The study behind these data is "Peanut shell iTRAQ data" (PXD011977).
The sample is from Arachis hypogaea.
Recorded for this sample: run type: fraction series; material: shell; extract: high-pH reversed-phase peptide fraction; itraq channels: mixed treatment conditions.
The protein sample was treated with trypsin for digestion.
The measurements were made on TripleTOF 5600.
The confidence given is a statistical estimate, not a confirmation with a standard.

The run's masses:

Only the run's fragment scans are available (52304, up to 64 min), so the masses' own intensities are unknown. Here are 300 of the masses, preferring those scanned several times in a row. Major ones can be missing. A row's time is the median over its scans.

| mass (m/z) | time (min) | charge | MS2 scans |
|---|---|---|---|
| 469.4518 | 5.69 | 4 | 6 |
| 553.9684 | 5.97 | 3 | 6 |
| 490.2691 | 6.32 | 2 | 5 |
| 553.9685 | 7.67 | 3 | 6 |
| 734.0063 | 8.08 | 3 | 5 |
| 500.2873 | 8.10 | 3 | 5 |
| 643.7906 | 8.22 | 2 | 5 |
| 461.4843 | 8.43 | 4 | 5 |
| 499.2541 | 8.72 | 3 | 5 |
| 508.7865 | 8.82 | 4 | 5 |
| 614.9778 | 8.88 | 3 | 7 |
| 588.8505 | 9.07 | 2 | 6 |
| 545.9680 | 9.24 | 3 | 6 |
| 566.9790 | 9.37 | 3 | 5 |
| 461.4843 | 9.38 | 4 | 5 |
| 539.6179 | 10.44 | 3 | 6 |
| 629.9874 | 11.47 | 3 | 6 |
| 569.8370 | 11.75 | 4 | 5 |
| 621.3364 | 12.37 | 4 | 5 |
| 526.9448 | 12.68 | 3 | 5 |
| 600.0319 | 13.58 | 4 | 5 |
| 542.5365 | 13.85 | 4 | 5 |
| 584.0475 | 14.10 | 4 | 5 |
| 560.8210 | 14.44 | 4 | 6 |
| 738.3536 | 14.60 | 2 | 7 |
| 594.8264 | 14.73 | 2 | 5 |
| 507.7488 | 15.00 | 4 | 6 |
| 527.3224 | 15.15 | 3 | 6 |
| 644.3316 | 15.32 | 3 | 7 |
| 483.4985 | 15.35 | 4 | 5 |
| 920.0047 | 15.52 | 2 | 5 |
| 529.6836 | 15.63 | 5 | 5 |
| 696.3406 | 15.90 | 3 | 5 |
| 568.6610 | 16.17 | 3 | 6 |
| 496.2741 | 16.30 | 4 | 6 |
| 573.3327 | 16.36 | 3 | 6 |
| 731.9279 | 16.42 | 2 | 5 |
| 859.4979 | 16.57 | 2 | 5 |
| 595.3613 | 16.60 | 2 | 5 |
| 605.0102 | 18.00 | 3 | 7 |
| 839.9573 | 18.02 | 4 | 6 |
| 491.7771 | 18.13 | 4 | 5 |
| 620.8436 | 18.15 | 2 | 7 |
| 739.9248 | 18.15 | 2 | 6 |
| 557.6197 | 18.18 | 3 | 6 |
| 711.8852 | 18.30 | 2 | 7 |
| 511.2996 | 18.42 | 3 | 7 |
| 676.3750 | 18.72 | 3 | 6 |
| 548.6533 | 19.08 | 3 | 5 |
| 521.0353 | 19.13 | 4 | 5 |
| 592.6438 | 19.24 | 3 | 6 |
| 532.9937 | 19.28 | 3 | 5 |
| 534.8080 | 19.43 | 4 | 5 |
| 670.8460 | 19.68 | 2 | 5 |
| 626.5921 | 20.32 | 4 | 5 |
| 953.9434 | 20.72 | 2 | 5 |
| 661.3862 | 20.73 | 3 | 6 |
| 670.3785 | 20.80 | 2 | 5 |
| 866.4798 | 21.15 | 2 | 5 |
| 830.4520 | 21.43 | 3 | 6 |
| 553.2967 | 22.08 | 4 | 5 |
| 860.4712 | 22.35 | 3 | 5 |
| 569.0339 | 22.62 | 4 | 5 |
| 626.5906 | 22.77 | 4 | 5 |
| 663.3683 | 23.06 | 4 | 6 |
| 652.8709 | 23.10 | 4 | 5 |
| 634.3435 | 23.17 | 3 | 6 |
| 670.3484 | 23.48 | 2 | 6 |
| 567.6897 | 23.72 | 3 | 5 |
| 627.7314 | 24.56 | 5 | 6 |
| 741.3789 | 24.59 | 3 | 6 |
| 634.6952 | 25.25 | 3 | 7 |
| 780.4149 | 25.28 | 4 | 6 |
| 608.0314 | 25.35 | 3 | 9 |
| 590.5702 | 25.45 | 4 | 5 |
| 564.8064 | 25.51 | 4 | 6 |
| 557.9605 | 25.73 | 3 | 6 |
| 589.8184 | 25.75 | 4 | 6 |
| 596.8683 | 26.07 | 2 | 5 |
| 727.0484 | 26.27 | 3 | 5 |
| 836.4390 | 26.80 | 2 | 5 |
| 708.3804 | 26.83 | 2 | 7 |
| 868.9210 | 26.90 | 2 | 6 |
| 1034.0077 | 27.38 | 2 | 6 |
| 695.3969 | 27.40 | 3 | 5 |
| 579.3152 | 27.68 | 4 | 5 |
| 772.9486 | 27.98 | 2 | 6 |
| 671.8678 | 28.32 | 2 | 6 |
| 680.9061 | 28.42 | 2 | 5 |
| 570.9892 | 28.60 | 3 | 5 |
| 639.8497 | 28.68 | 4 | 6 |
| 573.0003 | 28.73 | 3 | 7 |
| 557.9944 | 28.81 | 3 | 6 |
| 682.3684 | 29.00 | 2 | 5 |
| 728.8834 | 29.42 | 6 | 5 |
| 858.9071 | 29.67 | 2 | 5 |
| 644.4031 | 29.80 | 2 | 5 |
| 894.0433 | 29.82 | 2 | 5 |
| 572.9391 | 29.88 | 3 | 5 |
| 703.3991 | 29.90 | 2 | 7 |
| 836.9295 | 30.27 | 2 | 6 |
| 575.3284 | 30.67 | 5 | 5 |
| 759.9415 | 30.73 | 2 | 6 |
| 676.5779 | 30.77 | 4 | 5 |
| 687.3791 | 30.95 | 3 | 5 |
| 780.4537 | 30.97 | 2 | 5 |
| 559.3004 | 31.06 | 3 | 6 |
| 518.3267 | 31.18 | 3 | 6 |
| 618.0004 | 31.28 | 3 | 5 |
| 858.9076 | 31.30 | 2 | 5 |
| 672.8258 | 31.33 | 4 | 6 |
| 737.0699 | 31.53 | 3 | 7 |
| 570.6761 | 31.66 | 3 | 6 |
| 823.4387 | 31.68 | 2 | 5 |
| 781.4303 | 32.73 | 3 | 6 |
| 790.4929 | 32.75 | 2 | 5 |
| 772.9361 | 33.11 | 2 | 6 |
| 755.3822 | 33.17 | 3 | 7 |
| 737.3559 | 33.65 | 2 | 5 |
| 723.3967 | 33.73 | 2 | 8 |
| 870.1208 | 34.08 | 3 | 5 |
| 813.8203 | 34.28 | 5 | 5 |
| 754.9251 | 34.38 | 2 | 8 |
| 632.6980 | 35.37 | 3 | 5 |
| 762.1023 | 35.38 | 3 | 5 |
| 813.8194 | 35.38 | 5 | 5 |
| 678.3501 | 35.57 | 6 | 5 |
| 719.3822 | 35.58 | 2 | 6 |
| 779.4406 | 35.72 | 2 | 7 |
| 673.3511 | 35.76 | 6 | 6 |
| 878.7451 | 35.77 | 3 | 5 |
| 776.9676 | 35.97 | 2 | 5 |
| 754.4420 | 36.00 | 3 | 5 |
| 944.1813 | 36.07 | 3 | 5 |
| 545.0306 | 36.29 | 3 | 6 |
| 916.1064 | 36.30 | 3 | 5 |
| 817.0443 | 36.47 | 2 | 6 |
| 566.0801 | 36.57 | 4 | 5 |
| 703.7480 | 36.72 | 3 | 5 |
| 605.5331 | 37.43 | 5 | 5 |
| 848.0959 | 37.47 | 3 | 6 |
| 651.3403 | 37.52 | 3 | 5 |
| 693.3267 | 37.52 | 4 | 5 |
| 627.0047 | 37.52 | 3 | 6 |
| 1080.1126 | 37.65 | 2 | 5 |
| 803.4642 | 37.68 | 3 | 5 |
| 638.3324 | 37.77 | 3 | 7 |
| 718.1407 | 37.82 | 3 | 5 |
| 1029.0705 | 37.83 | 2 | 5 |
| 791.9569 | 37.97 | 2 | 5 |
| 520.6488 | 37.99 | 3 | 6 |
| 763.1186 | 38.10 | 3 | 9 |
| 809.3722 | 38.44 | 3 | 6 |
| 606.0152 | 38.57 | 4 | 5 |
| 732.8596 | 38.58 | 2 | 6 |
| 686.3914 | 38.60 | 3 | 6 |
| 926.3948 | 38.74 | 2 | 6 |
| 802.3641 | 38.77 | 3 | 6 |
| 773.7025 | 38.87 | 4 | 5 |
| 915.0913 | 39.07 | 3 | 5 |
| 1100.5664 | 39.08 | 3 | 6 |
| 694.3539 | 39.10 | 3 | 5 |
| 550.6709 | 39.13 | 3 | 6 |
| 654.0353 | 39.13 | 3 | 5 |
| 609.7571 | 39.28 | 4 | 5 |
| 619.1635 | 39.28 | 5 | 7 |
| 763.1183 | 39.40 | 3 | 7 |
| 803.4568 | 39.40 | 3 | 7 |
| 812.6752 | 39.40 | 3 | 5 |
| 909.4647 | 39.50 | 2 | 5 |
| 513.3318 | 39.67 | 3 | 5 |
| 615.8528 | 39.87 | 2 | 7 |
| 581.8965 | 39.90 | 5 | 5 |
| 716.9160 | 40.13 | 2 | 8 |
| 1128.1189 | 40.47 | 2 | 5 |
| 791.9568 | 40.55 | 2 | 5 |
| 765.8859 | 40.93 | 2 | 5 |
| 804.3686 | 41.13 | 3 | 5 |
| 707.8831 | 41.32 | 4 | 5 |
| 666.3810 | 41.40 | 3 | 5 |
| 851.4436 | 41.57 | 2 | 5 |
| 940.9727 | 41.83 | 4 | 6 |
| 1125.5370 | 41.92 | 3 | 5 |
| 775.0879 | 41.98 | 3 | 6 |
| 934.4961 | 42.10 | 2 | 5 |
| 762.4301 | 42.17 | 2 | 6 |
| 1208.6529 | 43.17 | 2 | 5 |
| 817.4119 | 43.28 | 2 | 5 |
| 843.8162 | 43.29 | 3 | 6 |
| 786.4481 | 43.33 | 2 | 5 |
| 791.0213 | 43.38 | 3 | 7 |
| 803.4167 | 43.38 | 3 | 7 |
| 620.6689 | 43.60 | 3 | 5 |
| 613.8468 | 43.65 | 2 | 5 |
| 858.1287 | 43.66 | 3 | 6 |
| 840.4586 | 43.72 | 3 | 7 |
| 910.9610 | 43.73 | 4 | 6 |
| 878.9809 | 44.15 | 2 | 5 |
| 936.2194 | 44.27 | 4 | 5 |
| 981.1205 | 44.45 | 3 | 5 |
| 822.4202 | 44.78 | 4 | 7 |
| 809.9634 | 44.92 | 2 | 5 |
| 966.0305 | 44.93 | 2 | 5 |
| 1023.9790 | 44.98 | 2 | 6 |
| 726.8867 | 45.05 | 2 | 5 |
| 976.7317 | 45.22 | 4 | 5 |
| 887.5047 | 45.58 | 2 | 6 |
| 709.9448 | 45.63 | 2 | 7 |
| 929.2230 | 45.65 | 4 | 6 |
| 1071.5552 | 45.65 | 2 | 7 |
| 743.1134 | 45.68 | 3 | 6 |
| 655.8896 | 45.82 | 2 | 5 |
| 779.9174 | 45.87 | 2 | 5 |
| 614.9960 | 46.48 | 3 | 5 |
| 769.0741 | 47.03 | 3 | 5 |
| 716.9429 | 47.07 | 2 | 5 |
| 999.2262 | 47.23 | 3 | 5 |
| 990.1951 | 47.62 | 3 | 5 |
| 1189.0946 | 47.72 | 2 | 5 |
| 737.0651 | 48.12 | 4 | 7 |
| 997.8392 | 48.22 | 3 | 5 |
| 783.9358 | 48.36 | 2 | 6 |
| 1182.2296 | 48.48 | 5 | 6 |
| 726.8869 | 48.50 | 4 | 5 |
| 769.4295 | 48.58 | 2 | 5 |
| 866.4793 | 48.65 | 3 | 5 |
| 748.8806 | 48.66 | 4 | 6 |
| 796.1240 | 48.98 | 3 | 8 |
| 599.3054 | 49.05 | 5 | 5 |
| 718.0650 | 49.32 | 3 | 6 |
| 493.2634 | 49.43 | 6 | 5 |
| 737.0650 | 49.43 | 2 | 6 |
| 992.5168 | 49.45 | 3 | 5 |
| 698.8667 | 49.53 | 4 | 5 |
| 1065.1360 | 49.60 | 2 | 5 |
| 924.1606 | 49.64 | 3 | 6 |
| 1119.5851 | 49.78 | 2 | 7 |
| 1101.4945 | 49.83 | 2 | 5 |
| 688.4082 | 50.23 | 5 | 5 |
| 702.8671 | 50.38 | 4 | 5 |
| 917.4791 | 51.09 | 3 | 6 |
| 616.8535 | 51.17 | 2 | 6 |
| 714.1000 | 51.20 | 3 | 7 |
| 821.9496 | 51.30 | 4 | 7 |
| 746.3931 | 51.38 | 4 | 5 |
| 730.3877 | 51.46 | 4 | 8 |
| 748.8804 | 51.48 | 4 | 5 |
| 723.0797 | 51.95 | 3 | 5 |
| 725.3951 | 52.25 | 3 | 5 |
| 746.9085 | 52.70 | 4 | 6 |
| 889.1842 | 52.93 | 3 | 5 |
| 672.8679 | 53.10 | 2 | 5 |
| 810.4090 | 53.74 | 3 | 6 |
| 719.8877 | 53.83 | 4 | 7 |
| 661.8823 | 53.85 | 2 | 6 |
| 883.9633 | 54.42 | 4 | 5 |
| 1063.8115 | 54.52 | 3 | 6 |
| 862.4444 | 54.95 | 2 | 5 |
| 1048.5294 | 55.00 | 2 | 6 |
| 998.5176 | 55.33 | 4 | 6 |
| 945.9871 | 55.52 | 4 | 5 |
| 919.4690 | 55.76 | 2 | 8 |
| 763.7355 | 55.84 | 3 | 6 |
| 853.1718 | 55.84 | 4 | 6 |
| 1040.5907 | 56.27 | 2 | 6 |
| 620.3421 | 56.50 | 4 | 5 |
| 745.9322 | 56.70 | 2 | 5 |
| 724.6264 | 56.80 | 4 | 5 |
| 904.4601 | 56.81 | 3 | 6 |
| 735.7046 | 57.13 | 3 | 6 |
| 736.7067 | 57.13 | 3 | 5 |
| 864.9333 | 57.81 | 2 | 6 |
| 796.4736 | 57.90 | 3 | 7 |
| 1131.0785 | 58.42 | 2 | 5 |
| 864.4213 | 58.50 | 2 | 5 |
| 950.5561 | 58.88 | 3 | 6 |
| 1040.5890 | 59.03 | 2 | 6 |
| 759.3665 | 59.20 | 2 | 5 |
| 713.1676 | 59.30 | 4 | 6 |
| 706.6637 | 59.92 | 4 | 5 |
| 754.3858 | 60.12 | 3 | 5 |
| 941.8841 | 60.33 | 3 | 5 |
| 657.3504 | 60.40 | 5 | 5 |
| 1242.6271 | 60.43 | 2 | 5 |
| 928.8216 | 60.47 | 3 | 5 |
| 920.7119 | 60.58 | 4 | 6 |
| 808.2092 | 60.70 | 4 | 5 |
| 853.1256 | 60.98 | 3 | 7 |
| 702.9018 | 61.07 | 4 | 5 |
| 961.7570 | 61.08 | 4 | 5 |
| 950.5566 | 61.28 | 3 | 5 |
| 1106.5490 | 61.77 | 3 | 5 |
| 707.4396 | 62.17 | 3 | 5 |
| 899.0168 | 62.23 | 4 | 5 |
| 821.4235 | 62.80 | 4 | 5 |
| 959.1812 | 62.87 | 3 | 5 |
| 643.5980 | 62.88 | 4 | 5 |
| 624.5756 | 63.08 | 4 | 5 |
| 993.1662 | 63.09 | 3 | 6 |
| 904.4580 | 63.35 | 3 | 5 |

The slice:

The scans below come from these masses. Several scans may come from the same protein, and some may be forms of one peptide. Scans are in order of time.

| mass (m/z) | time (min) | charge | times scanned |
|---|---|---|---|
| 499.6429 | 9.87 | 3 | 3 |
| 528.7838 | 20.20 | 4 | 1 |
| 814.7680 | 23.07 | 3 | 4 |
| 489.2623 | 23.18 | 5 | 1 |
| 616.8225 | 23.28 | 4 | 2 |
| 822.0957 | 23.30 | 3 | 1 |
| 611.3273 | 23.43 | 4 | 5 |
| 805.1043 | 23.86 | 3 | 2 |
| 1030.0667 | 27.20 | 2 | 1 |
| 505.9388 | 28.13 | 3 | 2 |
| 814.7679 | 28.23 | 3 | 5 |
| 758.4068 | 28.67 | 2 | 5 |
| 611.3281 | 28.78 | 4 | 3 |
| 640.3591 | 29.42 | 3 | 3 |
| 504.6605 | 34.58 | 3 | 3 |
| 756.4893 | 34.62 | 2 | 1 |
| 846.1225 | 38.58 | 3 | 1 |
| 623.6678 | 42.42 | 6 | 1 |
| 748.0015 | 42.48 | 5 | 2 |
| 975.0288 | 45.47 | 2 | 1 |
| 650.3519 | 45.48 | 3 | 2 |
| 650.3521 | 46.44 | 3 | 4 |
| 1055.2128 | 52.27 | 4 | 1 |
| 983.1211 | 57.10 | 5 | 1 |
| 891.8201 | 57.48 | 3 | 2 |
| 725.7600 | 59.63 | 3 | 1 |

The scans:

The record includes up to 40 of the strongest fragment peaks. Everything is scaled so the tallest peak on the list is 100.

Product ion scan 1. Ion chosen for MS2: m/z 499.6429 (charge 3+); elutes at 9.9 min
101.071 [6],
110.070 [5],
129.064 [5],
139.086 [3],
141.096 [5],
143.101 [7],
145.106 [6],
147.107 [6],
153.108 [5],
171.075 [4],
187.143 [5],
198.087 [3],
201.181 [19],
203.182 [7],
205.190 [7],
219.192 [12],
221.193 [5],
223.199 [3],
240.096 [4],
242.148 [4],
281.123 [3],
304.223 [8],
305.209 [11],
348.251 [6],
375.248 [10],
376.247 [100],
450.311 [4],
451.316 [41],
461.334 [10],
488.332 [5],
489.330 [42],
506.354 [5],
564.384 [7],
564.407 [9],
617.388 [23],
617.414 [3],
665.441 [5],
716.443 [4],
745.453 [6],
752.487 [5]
Fragment matches: 451.316 = y1, 564.407 = y2, 665.441 = y3, 752.487 = y4, 376.247 = b1, 489.330 = b2, 617.388 = b3, 745.453 = b4, 348.251 = a1, 461.334 = a2, 242.148 = int(LQ), 101.071 = imm. Q, 305.209 = tag ion
Sequence: (itraq8)-ALQQSTLK(itraq8) - very strong
From: Fructose-bisphosphate aldolase (Ahy_A07g032979, T2B9M0)

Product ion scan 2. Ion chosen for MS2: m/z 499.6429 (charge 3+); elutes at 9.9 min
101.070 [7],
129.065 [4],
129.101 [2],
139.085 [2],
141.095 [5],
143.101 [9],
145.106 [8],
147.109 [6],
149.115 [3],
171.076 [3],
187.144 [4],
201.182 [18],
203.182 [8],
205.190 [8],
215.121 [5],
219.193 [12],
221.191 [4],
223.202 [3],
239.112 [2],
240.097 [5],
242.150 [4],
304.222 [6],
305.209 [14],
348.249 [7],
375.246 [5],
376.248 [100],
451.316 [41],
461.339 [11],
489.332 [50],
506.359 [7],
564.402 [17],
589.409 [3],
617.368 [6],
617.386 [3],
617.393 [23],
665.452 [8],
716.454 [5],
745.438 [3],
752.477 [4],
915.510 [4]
Same precursor as scan 1 and at about the same time. Recurring here: scan 1's b1, b2, b3, b4, y1, y2, y3 and y4.
Fragment matches: 451.316 = y1, 564.402 = y2, 665.452 = y3, 752.477 = y4, 376.248 = b1, 489.332 = b2, 617.393 = b3, 745.438 = b4, 915.510 = b6-H2O, 348.249 = a1, 461.339 = a2, 242.150 = int(LQ), 101.070 = imm. Q, 305.209 = tag ion
Sequence: (itraq8)-ALQQSTLK(itraq8) - very strong
From: Fructose-bisphosphate aldolase (Ahy_A07g032979, T2B9M0)

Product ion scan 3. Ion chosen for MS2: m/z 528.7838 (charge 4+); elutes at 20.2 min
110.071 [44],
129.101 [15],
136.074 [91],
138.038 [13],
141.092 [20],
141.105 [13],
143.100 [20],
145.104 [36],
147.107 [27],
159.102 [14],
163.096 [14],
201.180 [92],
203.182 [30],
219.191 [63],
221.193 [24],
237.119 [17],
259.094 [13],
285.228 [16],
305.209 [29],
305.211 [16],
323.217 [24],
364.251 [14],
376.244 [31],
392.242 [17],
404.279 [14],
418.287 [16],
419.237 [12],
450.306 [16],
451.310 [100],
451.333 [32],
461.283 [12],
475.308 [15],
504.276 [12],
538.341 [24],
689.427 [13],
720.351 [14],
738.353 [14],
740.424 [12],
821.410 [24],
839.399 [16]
Fragment matches: 451.310 = y1, 538.341 = y2, 740.424 = y4, 392.242 = b1, 738.353 = b5, 839.399 = b6, 364.251 = a1, 136.074 = imm. Y, 305.211 = tag ion
Sequence: (itraq8)-SSDGSTYVTGLAMSK(itraq8) - strong
From: Zeta-carotene desaturase (Ahy_A09g044218, A0A445BJQ8)

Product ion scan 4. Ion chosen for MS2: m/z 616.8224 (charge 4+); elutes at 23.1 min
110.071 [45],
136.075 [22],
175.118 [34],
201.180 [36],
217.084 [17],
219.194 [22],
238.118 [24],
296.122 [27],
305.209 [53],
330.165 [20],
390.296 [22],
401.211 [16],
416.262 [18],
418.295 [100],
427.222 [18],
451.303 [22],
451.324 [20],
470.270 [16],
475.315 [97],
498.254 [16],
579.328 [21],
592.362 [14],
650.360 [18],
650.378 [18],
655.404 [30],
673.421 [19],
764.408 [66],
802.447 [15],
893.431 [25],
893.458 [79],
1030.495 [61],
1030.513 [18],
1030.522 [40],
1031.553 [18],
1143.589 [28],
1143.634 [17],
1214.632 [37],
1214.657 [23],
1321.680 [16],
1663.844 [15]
Fragment matches: 175.118 = y1, 416.262 = y4, 579.328 = y5, 650.360 = y6, 764.408 = y7, 893.458 = y8, 1030.513 = y9, 1143.589 = y10, 1214.632 = y11, 418.295 = b1, 475.315 = b2, 673.421 = b4, 802.447 = b5, 1321.680 = b10, 655.404 = b4-H2O, 390.296 = a1, 110.071 = imm. H, 136.075 = imm. Y
Sequence: (itraq8)-IGPTEPSELAIHENAYGLAR and a sodium ion in place of a proton (+21.982 Da), position not fixed by the fragments - strong
From: Fructose-bisphosphate aldolase (Ahy_A07g032979, T2B9M0)

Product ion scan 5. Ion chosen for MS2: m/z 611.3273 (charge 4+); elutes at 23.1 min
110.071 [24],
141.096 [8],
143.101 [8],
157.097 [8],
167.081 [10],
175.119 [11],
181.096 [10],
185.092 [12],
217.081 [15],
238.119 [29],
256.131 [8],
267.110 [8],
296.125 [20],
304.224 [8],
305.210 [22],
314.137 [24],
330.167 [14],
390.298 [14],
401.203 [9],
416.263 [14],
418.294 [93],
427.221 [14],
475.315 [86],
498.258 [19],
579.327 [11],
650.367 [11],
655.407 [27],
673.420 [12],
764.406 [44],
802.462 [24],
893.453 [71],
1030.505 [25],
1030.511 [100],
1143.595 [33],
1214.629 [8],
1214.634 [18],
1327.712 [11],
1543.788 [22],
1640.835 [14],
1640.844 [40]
Relative to scan 4, this peptide measures about 21.98 Da lighter. Shared peaks include that scan's y4, y5, y6, y7, y8, y9, y10 and y11.
Fragment matches: 175.119 = y1, 416.263 = y4, 579.327 = y5, 650.367 = y6, 764.406 = y7, 893.453 = y8, 1030.505 = y9, 1143.595 = y10, 1214.629 = y11, 1327.712 = y12, 1543.788 = y14, 1640.835 = y15, 418.294 = b1, 475.315 = b2, 673.420 = b4, 802.462 = b5, 655.407 = b4-H2O, 390.298 = a1, 157.097 = int(PS-CO), 167.081 = int(PS-H2O), 185.092 = int(PS), 217.081 = int(SE), 238.119 = int(GPT-H2O), 256.131 = int(GPT), 267.110 = int(HE), 296.125 = int(EPS-H2O), 314.137 = int(EPS), 330.167 = int(SEL), 401.203 = int(SELA), 427.221 = int(PSEL), 498.258 = int(PSELA), 110.071 = imm. H, 305.210 = tag ion
Sequence: (itraq8)-IGPTEPSELAIHENAYGLAR - very strong
From: Fructose-bisphosphate aldolase (Ahy_A07g032979, T2B9M0)

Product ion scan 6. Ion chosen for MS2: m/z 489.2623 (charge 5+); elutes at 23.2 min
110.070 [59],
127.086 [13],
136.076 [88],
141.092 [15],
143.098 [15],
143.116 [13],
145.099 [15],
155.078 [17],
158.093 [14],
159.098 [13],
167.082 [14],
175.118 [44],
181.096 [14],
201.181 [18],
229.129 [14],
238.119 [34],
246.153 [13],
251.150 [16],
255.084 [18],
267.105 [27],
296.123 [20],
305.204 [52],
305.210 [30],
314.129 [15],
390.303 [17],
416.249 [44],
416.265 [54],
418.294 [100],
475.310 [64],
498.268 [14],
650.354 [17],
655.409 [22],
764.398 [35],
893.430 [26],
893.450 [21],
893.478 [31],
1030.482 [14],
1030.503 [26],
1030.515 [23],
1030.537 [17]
Same neutral mass as scan 5, at another charge and at about the same time. Shared peaks include that scan's b1, b2, y1, y4, y6, y7, y8 and y9.
Fragment matches: 175.118 = y1, 246.153 = y2, 416.265 = y4, 650.354 = y6, 764.398 = y7, 893.450 = y8, 1030.503 = y9, 418.294 = b1, 475.310 = b2, 158.093 = y1-NH3, 229.129 = y2-NH3, 655.409 = b4-H2O, 390.303 = a1, 251.150 = int(IH), 267.105 = int(HE), 110.070 = imm. H, 136.076 = imm. Y, 305.210 = tag ion
Sequence: (itraq8)-IGPTEPSELAIHENAYGLAR - strong
From: Fructose-bisphosphate aldolase (Ahy_A07g032979, T2B9M0)

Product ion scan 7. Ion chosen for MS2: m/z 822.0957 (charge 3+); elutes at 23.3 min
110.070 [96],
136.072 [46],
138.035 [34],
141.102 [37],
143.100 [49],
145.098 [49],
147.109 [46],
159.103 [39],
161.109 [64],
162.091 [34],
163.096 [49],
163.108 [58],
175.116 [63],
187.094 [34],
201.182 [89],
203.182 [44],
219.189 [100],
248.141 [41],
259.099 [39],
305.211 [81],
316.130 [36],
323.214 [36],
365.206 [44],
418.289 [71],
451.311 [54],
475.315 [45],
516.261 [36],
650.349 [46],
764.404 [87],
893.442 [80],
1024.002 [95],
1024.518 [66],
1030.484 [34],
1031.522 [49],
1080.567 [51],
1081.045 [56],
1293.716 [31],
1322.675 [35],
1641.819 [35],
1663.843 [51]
Fragment matches: 175.116 = y1, 650.349 = y6, 764.404 = y7, 893.442 = y8, 1030.484 = y9, 1024.002 = y19++, 418.289 = b1, 475.315 = b2, 110.070 = imm. H, 136.072 = imm. Y, 305.211 = tag ion
Sequence: (itraq8)-IGPTEPSELAIHENAYGLAR plus a sodium ion in place of a proton (+21.982 Da), site not determined - weak
From: Fructose-bisphosphate aldolase (Ahy_A07g032979, T2B9M0), if the peptide is right

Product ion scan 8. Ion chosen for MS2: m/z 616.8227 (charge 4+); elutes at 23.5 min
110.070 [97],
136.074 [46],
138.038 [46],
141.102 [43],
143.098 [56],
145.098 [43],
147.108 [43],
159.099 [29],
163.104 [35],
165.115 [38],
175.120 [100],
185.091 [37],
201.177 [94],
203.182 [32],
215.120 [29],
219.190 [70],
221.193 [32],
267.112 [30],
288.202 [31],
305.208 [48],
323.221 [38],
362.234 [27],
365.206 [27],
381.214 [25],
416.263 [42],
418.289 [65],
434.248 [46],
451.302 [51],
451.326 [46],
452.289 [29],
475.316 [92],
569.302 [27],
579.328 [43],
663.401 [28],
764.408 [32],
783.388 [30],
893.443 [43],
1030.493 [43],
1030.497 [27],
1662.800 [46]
The same precursor as scan 4 and at about the same time. The peaks in common include that scan's b1, b2, y1, y4, y5, y7, y8 and y9.
Fragment matches: 175.120 = y1, 416.263 = y4, 579.328 = y5, 764.408 = y7, 893.443 = y8, 1030.497 = y9, 783.388 = y14++, 1662.800 = y15, 418.289 = b1, 475.316 = b2, 110.070 = imm. H, 136.074 = imm. Y
Sequence: (itraq8)-IGPTEPSELAIHENAYGLAR + a sodium ion in place of a proton (+21.982 Da) (site open) - strong
From: Fructose-bisphosphate aldolase (Ahy_A07g032979, T2B9M0)

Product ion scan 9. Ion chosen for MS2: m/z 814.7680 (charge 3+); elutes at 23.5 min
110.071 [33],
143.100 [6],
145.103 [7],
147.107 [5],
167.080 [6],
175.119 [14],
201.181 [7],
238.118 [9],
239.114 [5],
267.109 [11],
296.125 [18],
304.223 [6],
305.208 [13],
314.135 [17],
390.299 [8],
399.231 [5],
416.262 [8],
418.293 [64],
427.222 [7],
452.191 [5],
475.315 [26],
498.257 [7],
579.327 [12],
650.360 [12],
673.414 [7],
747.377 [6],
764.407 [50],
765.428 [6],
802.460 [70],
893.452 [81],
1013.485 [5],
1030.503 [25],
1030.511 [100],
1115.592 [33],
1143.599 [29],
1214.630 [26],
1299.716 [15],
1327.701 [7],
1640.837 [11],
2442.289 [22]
Same neutral mass as scan 5, in a different charge state and at about the same time. The peaks in common include scan 5's y6, y7, y8, y9, y10, y11, y12 and y15.
Fragment matches: 175.119 = y1, 416.262 = y4, 579.327 = y5, 650.360 = y6, 764.407 = y7, 893.452 = y8, 1030.503 = y9, 1143.599 = y10, 1214.630 = y11, 1327.701 = y12, 1640.837 = y15, 418.293 = b1, 475.315 = b2, 673.414 = b4, 802.460 = b5, 1115.592 = b8, 1299.716 = b10, 399.231 = y4-NH3, 747.377 = y7-NH3, 1013.485 = y9-NH3, 390.299 = a1, 2442.289 = p, 239.114 = int(HE-CO), 267.109 = int(HE), 296.125 = int(EPS-H2O), 314.135 = int(EPS), 427.222 = int(PSEL), 452.191 = int(HENA), 498.257 = int(PSELA), 110.071 = imm. H
Sequence: (itraq8)-IGPTEPSELAIHENAYGLAR - very strong
From: Fructose-bisphosphate aldolase (Ahy_A07g032979, T2B9M0)

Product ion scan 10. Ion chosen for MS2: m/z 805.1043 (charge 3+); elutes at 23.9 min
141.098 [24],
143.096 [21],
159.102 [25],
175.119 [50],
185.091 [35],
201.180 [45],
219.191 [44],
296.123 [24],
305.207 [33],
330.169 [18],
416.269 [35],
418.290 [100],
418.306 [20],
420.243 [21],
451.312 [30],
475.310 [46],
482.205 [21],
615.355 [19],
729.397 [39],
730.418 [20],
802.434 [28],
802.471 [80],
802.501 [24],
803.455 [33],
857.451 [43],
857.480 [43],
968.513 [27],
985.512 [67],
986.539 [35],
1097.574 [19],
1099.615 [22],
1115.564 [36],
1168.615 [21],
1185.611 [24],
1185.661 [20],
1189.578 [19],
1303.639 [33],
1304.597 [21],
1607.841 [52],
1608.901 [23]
Fragment matches: 175.119 = y1, 416.269 = y4, 615.355 = y6, 729.397 = y7, 857.451 = y8, 985.512 = y9, 1185.611 = y11, 418.290 = b1, 475.310 = b2, 802.471 = b5, 986.539 = b7, 1115.564 = b8, 1168.615 = y11-NH3, 968.513 = b7-H2O, 1097.574 = b8-H2O, 185.091 = int(PS)
Sequence: (itraq8)-IGPTEPSELSIQQNAQGLAR - very strong
From: a variant or close relative of Fructose-bisphosphate aldolase (Ahy_A07g032979, T2B9M0)

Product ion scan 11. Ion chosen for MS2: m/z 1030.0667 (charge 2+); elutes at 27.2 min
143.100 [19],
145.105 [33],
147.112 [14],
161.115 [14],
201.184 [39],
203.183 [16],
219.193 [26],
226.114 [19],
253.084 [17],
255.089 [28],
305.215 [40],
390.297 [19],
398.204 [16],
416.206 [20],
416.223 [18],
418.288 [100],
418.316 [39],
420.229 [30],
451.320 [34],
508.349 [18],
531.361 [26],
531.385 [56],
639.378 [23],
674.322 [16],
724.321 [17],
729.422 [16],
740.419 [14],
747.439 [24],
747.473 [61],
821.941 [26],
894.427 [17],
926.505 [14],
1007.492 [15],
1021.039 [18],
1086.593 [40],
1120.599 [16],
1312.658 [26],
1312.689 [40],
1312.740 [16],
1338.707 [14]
Fragment matches: 451.320 = y1, 508.349 = y2, 639.378 = y3, 1086.593 = y7, 1312.689 = y9, 418.288 = b1, 531.385 = b2, 390.297 = a1, 305.215 = tag ion
Sequence: (itraq8)-IISEPEGLNYMGK(itraq8) - very strong
From: Protein SIEVE ELEMENT OCCLUSION B (Ahy_B09g097958, A0A444XQ91)

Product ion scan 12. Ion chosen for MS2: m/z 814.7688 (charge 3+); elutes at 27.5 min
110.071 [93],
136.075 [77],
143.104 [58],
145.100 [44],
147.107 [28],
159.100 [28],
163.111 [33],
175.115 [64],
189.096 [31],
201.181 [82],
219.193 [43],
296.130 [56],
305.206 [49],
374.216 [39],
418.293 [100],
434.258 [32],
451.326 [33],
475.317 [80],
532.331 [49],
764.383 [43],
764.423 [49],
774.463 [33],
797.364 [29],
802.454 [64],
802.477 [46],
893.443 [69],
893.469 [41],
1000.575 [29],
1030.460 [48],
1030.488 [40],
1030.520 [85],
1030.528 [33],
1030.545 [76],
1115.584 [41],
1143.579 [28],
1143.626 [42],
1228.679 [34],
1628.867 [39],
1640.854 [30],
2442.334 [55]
The same precursor as scan 9, but 4 min later. The peaks in common include scan 9's b1, b2, b5, b8, y8, y9, y10 and y15.
Fragment matches: 893.443 = y8, 1030.520 = y9, 1143.579 = y10, 1640.854 = y15, 418.293 = b1, 475.317 = b2, 802.454 = b5, 1115.584 = b8, 1228.679 = b9, 774.463 = a5, 110.071 = imm. H, 136.075 = imm. Y
Sequence: (itraq8)-IGPTEPSELAIHENAYGLAR - strong
From: Fructose-bisphosphate aldolase (Ahy_A07g032979, T2B9M0)

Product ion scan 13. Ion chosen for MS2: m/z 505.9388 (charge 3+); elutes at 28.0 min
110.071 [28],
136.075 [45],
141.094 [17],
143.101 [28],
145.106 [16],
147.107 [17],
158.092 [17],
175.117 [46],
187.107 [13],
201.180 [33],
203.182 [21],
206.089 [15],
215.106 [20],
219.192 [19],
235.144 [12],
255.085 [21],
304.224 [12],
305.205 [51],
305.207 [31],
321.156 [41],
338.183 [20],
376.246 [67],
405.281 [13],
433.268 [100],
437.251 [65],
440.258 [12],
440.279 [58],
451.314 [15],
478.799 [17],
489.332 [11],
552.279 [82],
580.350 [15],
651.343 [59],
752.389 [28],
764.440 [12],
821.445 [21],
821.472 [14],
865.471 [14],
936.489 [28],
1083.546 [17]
Fragment matches: 175.117 = y1, 338.183 = y2, 437.251 = y3, 552.279 = y4, 651.343 = y5, 764.440 = y6, 821.445 = y7, 936.489 = y8, 1083.546 = y9, 433.268 = b1, 580.350 = b2, 752.389 = b4, 865.471 = b5, 158.092 = y1-NH3, 321.156 = y2-NH3, 405.281 = a1, 136.075 = imm. Y
Sequence: (itraq8)-QFN(deam)GLVDVYR - very strong
From: ADP,ATP carrier protein (Ahy_A08g040348, A0A445BYZ0)

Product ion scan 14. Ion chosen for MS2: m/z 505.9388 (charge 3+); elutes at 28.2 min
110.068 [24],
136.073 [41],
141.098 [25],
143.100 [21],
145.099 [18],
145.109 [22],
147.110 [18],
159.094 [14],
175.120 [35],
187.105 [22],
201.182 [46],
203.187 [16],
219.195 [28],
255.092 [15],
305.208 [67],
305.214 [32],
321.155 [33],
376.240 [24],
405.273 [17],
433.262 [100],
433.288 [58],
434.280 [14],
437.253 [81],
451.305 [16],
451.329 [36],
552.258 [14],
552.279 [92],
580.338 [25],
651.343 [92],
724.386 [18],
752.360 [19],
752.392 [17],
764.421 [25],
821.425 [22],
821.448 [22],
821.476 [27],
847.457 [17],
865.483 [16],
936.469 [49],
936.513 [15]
The same precursor as scan 13 and at about the same time. Recurring here: that scan's b4, b5, y1, y3, y4, y5, y7 and y8.
Fragment matches: 175.120 = y1, 437.253 = y3, 552.279 = y4, 651.343 = y5, 764.421 = y6, 821.448 = y7, 936.469 = y8, 580.338 = b2, 752.392 = b4, 865.483 = b5, 321.155 = y2-NH3, 847.457 = b5-H2O, 405.273 = a1, 136.073 = imm. Y, 305.214 = tag ion
Sequence: (itraq8)-QFN(deam)GLVDVYR - very strong
From: ADP,ATP carrier protein (Ahy_A08g040348, A0A445BYZ0)

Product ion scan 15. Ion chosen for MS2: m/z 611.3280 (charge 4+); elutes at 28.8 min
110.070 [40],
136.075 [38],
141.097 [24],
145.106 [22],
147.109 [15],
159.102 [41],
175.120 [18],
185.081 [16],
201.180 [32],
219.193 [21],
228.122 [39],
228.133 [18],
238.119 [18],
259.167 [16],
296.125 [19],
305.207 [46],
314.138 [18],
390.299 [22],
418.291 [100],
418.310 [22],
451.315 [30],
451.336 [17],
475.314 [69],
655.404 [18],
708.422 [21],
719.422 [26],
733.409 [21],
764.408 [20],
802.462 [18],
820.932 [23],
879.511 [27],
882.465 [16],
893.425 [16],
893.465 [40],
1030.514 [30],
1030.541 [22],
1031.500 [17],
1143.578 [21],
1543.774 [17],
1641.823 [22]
The same neutral mass as scan 9, at another charge, but 5 min later. The peaks in common include that scan's b1, b2, b5, y1, y7, y8, y9 and y10.
Fragment matches: 175.120 = y1, 764.408 = y7, 893.465 = y8, 1030.514 = y9, 1143.578 = y10, 1543.774 = y14, 820.932 = y15++, 418.291 = b1, 475.314 = b2, 802.462 = b5, 655.404 = b4-H2O, 390.299 = a1, 296.125 = int(EPS-H2O), 314.138 = int(EPS), 110.070 = imm. H, 136.075 = imm. Y
Sequence: (itraq8)-IGPTEPSELAIHENAYGLAR - strong
From: Fructose-bisphosphate aldolase (Ahy_A07g032979, T2B9M0)

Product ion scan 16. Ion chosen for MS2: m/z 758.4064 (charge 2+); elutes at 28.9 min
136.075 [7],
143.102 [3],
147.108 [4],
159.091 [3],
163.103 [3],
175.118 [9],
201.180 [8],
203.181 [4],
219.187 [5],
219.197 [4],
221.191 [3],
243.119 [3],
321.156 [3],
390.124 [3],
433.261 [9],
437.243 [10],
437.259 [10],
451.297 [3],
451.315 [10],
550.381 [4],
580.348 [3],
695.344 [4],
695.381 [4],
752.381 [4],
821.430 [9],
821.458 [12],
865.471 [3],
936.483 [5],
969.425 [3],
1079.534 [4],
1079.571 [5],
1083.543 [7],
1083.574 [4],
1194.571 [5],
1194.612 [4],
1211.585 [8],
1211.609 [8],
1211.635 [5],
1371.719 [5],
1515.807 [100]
Same neutral mass as scan 13, at another charge. Shared peaks include scan 13's b2, b4, b5, y1, y3, y7, y8 and y9.
Fragment matches: 175.118 = y1, 437.243 = y3, 821.458 = y7, 936.483 = y8, 1083.543 = y9, 580.348 = b2, 752.381 = b4, 865.471 = b5, 1079.571 = b7, 321.156 = y2-NH3, 1515.807 = p, 136.075 = imm. Y
Sequence: (itraq8)-QFN(deam)GLVDVYR - very strong
From: ADP,ATP carrier protein (Ahy_A08g040348, A0A445BYZ0)

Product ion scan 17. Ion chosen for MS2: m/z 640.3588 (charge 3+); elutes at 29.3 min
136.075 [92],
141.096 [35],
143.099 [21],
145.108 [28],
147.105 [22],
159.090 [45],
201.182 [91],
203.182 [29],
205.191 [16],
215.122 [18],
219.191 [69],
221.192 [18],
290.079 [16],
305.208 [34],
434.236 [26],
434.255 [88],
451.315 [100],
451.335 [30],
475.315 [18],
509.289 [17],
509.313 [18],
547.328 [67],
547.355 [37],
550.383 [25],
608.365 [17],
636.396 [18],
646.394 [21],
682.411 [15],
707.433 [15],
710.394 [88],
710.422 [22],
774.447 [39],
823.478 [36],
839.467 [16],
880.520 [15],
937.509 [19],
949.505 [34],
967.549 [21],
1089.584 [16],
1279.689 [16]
Fragment matches: 451.315 = y1, 550.383 = y2, 839.467 = y4, 434.255 = b1, 710.394 = b3, 823.478 = b4, 880.520 = b5, 967.549 = b6, 682.411 = a3, 136.075 = imm. Y
Sequence: (itraq8)-ELYLGSLC(cam)EVK(itraq8) - very strong
From: DUF7705 domain-containing protein (Ahy_A09g045151, A0A445BLP2)

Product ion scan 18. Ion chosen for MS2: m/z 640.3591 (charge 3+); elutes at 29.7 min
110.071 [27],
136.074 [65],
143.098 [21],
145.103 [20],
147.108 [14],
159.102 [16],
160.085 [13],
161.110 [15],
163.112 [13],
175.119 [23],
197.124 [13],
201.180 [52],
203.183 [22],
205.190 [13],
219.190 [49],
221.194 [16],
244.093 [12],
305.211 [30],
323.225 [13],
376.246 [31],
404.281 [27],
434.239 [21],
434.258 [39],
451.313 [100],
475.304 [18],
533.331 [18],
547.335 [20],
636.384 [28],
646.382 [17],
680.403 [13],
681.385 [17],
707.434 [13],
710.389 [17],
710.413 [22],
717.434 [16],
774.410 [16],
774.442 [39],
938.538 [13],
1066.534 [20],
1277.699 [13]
Fragment matches: 451.313 = y1, 434.258 = b1, 547.335 = b2, 710.413 = b3, 136.074 = imm. Y, 305.211 = tag ion
Sequence: (itraq8)-ELYLGSLC(cam)EVK(itraq8) - strong
From: DUF7705 domain-containing protein (Ahy_A09g045151, A0A445BLP2)

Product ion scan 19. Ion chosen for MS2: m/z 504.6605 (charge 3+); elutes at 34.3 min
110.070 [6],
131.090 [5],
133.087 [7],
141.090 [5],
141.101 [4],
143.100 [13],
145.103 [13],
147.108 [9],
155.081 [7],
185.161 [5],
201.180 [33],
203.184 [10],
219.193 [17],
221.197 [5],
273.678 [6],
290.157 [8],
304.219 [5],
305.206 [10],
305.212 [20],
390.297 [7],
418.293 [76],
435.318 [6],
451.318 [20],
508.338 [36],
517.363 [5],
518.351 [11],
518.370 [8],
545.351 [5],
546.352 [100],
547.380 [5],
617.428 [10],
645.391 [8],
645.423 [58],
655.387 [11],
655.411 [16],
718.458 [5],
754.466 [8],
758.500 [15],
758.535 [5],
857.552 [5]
Fragment matches: 451.318 = y1, 508.338 = y2, 655.411 = y3, 754.466 = y4, 418.293 = b1, 546.352 = b2, 645.423 = b3, 758.500 = b4, 390.297 = a1, 518.351 = a2, 617.428 = a3, 305.212 = tag ion
Sequence: (itraq8)-LQVIVFGK(itraq8) - very strong
From: ADP,ATP carrier protein (Ahy_A08g040348, A0A445BYZ0)

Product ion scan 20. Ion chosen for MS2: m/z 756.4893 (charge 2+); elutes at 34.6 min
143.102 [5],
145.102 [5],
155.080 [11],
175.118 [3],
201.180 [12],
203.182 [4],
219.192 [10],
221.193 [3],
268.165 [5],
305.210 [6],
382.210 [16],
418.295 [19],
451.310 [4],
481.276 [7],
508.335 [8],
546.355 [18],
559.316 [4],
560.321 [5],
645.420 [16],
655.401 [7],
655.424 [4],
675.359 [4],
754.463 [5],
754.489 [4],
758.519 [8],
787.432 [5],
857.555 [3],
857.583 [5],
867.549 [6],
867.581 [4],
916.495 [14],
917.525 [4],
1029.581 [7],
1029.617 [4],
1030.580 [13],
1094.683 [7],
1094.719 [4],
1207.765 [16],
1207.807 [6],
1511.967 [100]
The same neutral mass as scan 19, at another charge and at about the same time. Shared peaks include scan 19's b1, b2, b3, y1, y2 and y3.
Fragment matches: 451.310 = y1, 508.335 = y2, 655.401 = y3, 754.489 = y4, 867.549 = y5, 1094.683 = y7, 418.295 = b1, 546.355 = b2, 645.420 = b3, 758.519 = b4, 857.583 = b5, 1511.967 = p, 305.210 = tag ion
Sequence: (itraq8)-LQVIVFGK(itraq8) - very strong
From: ADP,ATP carrier protein (Ahy_A08g040348, A0A445BYZ0)

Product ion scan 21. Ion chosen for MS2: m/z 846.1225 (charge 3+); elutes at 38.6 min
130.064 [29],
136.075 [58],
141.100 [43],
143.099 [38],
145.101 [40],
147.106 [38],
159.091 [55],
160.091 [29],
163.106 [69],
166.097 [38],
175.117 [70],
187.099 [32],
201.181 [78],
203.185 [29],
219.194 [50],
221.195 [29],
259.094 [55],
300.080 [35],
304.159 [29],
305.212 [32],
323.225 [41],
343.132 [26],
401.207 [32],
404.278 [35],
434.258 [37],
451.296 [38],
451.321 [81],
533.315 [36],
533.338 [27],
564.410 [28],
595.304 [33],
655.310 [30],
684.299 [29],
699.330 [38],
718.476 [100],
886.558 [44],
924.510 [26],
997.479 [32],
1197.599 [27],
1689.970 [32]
Fragment matches: 175.117 = y1, 304.159 = y2, 655.310 = y5, 404.278 = b1, 533.315 = b2, 305.212 = tag ion
Sequence: (itraq8)-VEIAHIAELIELPM(ox)DHVER isolated at M+2 - weak
From: PCI domain-containing protein (Ahy_A10g048042, A0A445B439), if the peptide is right

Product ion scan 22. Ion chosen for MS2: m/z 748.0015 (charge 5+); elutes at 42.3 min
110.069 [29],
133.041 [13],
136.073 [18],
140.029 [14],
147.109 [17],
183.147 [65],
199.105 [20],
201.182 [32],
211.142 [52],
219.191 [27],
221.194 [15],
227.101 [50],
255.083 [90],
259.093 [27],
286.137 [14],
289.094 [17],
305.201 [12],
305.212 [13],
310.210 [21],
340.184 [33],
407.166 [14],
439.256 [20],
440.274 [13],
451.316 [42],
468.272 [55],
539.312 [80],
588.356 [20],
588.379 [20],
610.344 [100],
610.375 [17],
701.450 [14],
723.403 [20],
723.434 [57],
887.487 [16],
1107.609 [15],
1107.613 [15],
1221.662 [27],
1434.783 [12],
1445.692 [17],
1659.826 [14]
Fragment matches: 451.316 = y1, 588.379 = y2, 701.450 = y3, 1107.613 = y7, 1434.783 = y10, 887.487 = y13++, 468.272 = b1, 539.312 = b2, 610.344 = b3, 723.434 = b4, 440.274 = a1, 183.147 = int(PI-CO), 199.105 = int(EP-CO), 211.142 = int(PI), 227.101 = int(EP), 286.137 = int(N(deam)GL), 289.094 = int(C(cam)Q), 310.210 = int(LVP), 340.184 = int(PEI), 407.166 = int(DGPH), 110.069 = imm. H, 133.041 = imm. C(cam), 136.073 = imm. Y, 305.212 = tag ion
Sequence: (itraq8)-YAAIC(cam)QEN(deam)GLVPIVEPEILVDGPHDIHK(itraq8) - moderate; else (itraq8)-YAAIC(cam)QENGLVPIVEPEILVDGPHDIHK(itraq8) isolated at M+1 - very weak
From: Fructose-bisphosphate aldolase (Ahy_A07g032979, T2B9M0)

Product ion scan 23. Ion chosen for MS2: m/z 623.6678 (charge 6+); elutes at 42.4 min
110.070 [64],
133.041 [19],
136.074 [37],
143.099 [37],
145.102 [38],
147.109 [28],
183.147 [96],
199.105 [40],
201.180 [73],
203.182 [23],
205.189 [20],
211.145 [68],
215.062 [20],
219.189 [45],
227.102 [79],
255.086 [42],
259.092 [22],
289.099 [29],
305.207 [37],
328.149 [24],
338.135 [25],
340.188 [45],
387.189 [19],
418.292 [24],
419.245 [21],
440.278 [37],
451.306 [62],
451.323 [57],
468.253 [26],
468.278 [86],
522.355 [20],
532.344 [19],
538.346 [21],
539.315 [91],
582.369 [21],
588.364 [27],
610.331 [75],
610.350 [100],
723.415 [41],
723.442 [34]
Fragment matches: no assignments
Sequence: no reliable match

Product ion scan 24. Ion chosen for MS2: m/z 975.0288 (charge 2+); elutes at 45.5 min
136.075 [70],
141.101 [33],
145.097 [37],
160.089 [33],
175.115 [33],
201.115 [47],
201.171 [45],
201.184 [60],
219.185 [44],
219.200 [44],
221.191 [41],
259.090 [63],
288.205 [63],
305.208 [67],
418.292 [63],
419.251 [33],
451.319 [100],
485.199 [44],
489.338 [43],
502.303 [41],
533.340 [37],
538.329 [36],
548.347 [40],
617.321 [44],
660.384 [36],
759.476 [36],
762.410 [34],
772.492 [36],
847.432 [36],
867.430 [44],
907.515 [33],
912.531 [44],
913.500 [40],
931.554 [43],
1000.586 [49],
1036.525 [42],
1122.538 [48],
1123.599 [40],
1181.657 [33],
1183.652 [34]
Fragment matches: 451.319 = y1, 418.292 = b1, 489.338 = b2, 1036.525 = b7
Sequence: (itraq8)-LAESMAEFVESK(itraq8) - strong
From: Putative dolichyl-diphosphooligosaccharide--protein glycosyltransferase subunit 3B (Ahy_B09g100069, A0A444XVL2)

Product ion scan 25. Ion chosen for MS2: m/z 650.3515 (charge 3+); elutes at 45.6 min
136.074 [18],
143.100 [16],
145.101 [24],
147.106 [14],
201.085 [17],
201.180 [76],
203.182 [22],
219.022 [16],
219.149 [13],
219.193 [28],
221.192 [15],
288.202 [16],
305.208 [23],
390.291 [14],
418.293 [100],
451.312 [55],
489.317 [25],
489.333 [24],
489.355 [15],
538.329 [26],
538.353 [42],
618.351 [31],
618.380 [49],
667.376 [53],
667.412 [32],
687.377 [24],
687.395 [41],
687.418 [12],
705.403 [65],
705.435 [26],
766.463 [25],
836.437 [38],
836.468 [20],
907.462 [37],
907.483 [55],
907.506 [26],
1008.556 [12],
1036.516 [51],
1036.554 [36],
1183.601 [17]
Same neutral mass as scan 24, at another charge and at about the same time. Shared peaks include scan 24's b1, b2, b7 and y1.
Fragment matches: 451.312 = y1, 538.353 = y2, 766.463 = y4, 418.293 = b1, 489.333 = b2, 618.380 = b3, 705.403 = b4, 836.437 = b5, 907.483 = b6, 1036.516 = b7, 1183.601 = b8, 687.395 = b4-H2O, 201.085 = int(AE)
Sequence: (itraq8)-LAESMAEFVESK(itraq8) - very strong
From: Putative dolichyl-diphosphooligosaccharide--protein glycosyltransferase subunit 3B (Ahy_B09g100069, A0A444XVL2)

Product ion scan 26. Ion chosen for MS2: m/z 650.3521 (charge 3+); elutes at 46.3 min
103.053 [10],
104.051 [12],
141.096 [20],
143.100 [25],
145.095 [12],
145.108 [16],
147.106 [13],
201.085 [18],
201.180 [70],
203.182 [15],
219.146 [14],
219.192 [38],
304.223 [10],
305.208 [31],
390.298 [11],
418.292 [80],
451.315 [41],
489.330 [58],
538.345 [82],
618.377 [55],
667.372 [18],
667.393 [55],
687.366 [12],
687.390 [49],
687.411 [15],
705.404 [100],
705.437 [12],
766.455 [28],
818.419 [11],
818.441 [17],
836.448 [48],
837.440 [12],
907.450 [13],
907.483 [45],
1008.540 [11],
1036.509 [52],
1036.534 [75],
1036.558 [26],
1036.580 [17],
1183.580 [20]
The same precursor as scan 25. The peaks in common include that scan's b4, b5, b6, b7, b8, y1, y2 and y4.
Fragment matches: 451.315 = y1, 538.345 = y2, 667.393 = y3, 766.455 = y4, 418.292 = b1, 489.330 = b2, 618.377 = b3, 705.404 = b4, 836.448 = b5, 907.483 = b6, 1036.534 = b7, 1183.580 = b8, 687.390 = b4-H2O, 818.441 = b5-H2O, 390.298 = a1, 201.085 = int(AE), 104.051 = imm. M, 305.208 = tag ion
Sequence: (itraq8)-LAESMAEFVESK(itraq8) - very strong
From: Putative dolichyl-diphosphooligosaccharide--protein glycosyltransferase subunit 3B (Ahy_B09g100069, A0A444XVL2)

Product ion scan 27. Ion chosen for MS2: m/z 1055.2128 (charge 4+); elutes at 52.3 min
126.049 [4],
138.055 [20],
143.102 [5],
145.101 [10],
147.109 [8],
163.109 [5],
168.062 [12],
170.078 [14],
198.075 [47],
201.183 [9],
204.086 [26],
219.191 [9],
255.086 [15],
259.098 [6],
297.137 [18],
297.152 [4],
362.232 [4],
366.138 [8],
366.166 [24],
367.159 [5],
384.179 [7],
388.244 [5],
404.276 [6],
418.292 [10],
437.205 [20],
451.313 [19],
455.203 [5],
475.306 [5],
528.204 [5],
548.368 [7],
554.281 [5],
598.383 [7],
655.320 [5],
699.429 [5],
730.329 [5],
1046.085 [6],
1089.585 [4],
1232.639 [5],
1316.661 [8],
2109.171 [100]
Fragment matches: no assignments
Sequence: not identified

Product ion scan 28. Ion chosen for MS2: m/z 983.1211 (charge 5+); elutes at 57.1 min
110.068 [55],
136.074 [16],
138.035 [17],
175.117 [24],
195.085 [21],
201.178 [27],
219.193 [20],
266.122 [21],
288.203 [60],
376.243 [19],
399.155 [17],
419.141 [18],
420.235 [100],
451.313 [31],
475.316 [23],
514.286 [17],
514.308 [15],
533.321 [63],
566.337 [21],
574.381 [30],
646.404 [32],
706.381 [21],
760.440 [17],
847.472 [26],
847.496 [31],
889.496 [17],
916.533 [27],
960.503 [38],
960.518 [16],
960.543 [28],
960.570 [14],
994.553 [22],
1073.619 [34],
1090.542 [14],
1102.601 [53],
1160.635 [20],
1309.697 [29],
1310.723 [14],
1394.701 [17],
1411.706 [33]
Fragment matches: no assignments
Sequence: not identified

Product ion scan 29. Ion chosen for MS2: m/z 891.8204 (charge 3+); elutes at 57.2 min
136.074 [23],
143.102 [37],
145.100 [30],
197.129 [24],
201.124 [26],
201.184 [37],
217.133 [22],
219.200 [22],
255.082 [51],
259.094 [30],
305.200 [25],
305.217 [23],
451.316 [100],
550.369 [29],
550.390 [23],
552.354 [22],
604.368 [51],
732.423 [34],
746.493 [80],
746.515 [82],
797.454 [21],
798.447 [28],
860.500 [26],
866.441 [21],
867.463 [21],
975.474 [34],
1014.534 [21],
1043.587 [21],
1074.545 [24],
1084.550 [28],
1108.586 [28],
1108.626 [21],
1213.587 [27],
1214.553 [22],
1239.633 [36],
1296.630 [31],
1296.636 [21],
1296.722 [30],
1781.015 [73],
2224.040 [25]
Fragment matches: 451.316 = y1, 550.390 = y2, 746.515 = y4, 604.368 = b2, 732.423 = b3, 860.500 = b4, 1108.626 = b6, 1239.633 = b7
Sequence: (itraq8)-WIQQTFMGLVDSSEPVVK(itraq8) isolated at M+1 - strong
From: FAD dependent oxidoreductase domain-containing protein (Ahy_B08g089678, A0A444XYK1)

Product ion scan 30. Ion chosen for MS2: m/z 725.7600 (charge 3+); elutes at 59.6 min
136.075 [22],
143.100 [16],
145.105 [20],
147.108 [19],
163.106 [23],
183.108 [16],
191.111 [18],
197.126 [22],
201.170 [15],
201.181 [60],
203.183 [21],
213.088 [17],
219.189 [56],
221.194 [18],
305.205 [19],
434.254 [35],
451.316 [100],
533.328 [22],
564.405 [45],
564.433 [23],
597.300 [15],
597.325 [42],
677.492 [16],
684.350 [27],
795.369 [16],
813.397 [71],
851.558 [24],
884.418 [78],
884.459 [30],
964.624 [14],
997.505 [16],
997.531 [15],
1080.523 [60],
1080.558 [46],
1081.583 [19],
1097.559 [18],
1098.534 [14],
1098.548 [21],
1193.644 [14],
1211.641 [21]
Fragment matches: 451.316 = y1, 564.405 = y2, 677.492 = y3, 851.558 = y5, 964.624 = y6, 434.254 = b1, 597.325 = b2, 684.350 = b3, 813.397 = b4, 884.418 = b5, 997.505 = b6, 1098.548 = b7, 1211.641 = b8, 795.369 = b4-H2O, 1080.558 = b7-H2O, 1193.644 = b8-H2O, 136.075 = imm. Y
Sequence: (itraq8)-EYSEALTLLSSLIK(itraq8) - very strong
From: PCI domain-containing protein (Ahy_A10g048042, A0A445B439)

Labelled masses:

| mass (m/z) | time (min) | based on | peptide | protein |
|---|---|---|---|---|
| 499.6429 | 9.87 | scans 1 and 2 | (itraq8)-ALQQSTLK(itraq8) | Fructose-bisphosphate aldolase (T2B9M0) |
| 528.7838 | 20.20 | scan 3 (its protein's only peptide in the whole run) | (itraq8)-SSDGSTYVTGLAMSK(itraq8) | Zeta-carotene desaturase (A0A445BJQ8) (rests on one peptide) |
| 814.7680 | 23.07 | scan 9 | (itraq8)-IGPTEPSELAIHENAYGLAR | Fructose-bisphosphate aldolase (T2B9M0) |
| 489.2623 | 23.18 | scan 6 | (itraq8)-IGPTEPSELAIHENAYGLAR | Fructose-bisphosphate aldolase (T2B9M0) |
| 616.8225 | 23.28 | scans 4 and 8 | (itraq8)-IGPTEPSELAIHENAYGLAR with a sodium ion in place of a proton (+21.982 Da); the site is not settled | Fructose-bisphosphate aldolase (T2B9M0) |
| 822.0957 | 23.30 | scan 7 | (itraq8)-IGPTEPSELAIHENAYGLAR, carrying a sodium ion in place of a proton (+21.982 Da) at an undetermined site (only a guess) | Fructose-bisphosphate aldolase (T2B9M0), if the peptide is right |
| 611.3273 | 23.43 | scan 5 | (itraq8)-IGPTEPSELAIHENAYGLAR | Fructose-bisphosphate aldolase (T2B9M0) |
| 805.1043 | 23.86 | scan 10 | (itraq8)-IGPTEPSELSIQQNAQGLAR | a variant or close relative of Fructose-bisphosphate aldolase (T2B9M0) |
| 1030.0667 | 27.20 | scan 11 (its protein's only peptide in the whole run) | (itraq8)-IISEPEGLNYMGK(itraq8) | Protein SIEVE ELEMENT OCCLUSION B (A0A444XQ91) (rests on one peptide) |
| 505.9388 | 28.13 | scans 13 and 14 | (itraq8)-QFN(deam)GLVDVYR | ADP,ATP carrier protein (A0A445BYZ0) |
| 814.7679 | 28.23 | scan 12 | (itraq8)-IGPTEPSELAIHENAYGLAR | Fructose-bisphosphate aldolase (T2B9M0) |
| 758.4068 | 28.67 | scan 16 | (itraq8)-QFN(deam)GLVDVYR | ADP,ATP carrier protein (A0A445BYZ0) |
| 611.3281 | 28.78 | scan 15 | (itraq8)-IGPTEPSELAIHENAYGLAR | Fructose-bisphosphate aldolase (T2B9M0) |
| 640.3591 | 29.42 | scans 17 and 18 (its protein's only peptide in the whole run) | (itraq8)-ELYLGSLC(cam)EVK(itraq8) | DUF7705 domain-containing protein (A0A445BLP2) (rests on one peptide) |
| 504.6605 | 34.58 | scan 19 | (itraq8)-LQVIVFGK(itraq8) | ADP,ATP carrier protein (A0A445BYZ0) |
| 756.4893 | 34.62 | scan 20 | (itraq8)-LQVIVFGK(itraq8) | ADP,ATP carrier protein (A0A445BYZ0) |
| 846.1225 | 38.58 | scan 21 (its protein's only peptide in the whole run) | (itraq8)-VEIAHIAELIELPM(ox)DHVER isolated at M+2 (only a guess) | PCI domain-containing protein (A0A445B439), if the peptide is right (rests on one peptide) |
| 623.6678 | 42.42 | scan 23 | unknown | - |
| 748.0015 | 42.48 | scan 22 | (itraq8)-YAAIC(cam)QEN(deam)GLVPIVEPEILVDGPHDIHK(itraq8) (uncertain) | Fructose-bisphosphate aldolase (T2B9M0) |
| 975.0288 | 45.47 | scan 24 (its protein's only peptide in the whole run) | (itraq8)-LAESMAEFVESK(itraq8) | Putative dolichyl-diphosphooligosaccharide--protein glycosyltransferase subunit 3B (A0A444XVL2) (rests on one peptide) |
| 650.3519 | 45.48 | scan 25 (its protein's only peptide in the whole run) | (itraq8)-LAESMAEFVESK(itraq8) | Putative dolichyl-diphosphooligosaccharide--protein glycosyltransferase subunit 3B (A0A444XVL2) (rests on one peptide) |
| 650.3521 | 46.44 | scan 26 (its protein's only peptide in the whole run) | (itraq8)-LAESMAEFVESK(itraq8) | Putative dolichyl-diphosphooligosaccharide--protein glycosyltransferase subunit 3B (A0A444XVL2) (rests on one peptide) |
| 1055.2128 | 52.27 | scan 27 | unknown | - |
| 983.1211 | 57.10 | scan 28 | unknown | - |
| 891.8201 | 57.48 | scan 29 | (itraq8)-WIQQTFMGLVDSSEPVVK(itraq8) isolated at M+1 | FAD dependent oxidoreductase domain-containing protein (A0A444XYK1) |
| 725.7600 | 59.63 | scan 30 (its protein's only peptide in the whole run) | (itraq8)-EYSEALTLLSSLIK(itraq8) | PCI domain-containing protein (A0A445B439) (rests on one peptide) |

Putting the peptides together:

- Scans 1, 2, 4, 5, 6, 8, 9, 10, 12, 15 and 22: 4 peptides of Fructose-bisphosphate aldolase (Ahy_A07g032979, T2B9M0) or of its close relatives. Scan 7 may belong here too.
- Scans 13, 14, 16, 19 and 20: 2 peptides of ADP,ATP carrier protein (Ahy_A08g040348, A0A445BYZ0). These scans cover residues 541-550 and 680-687 of its 694 residues.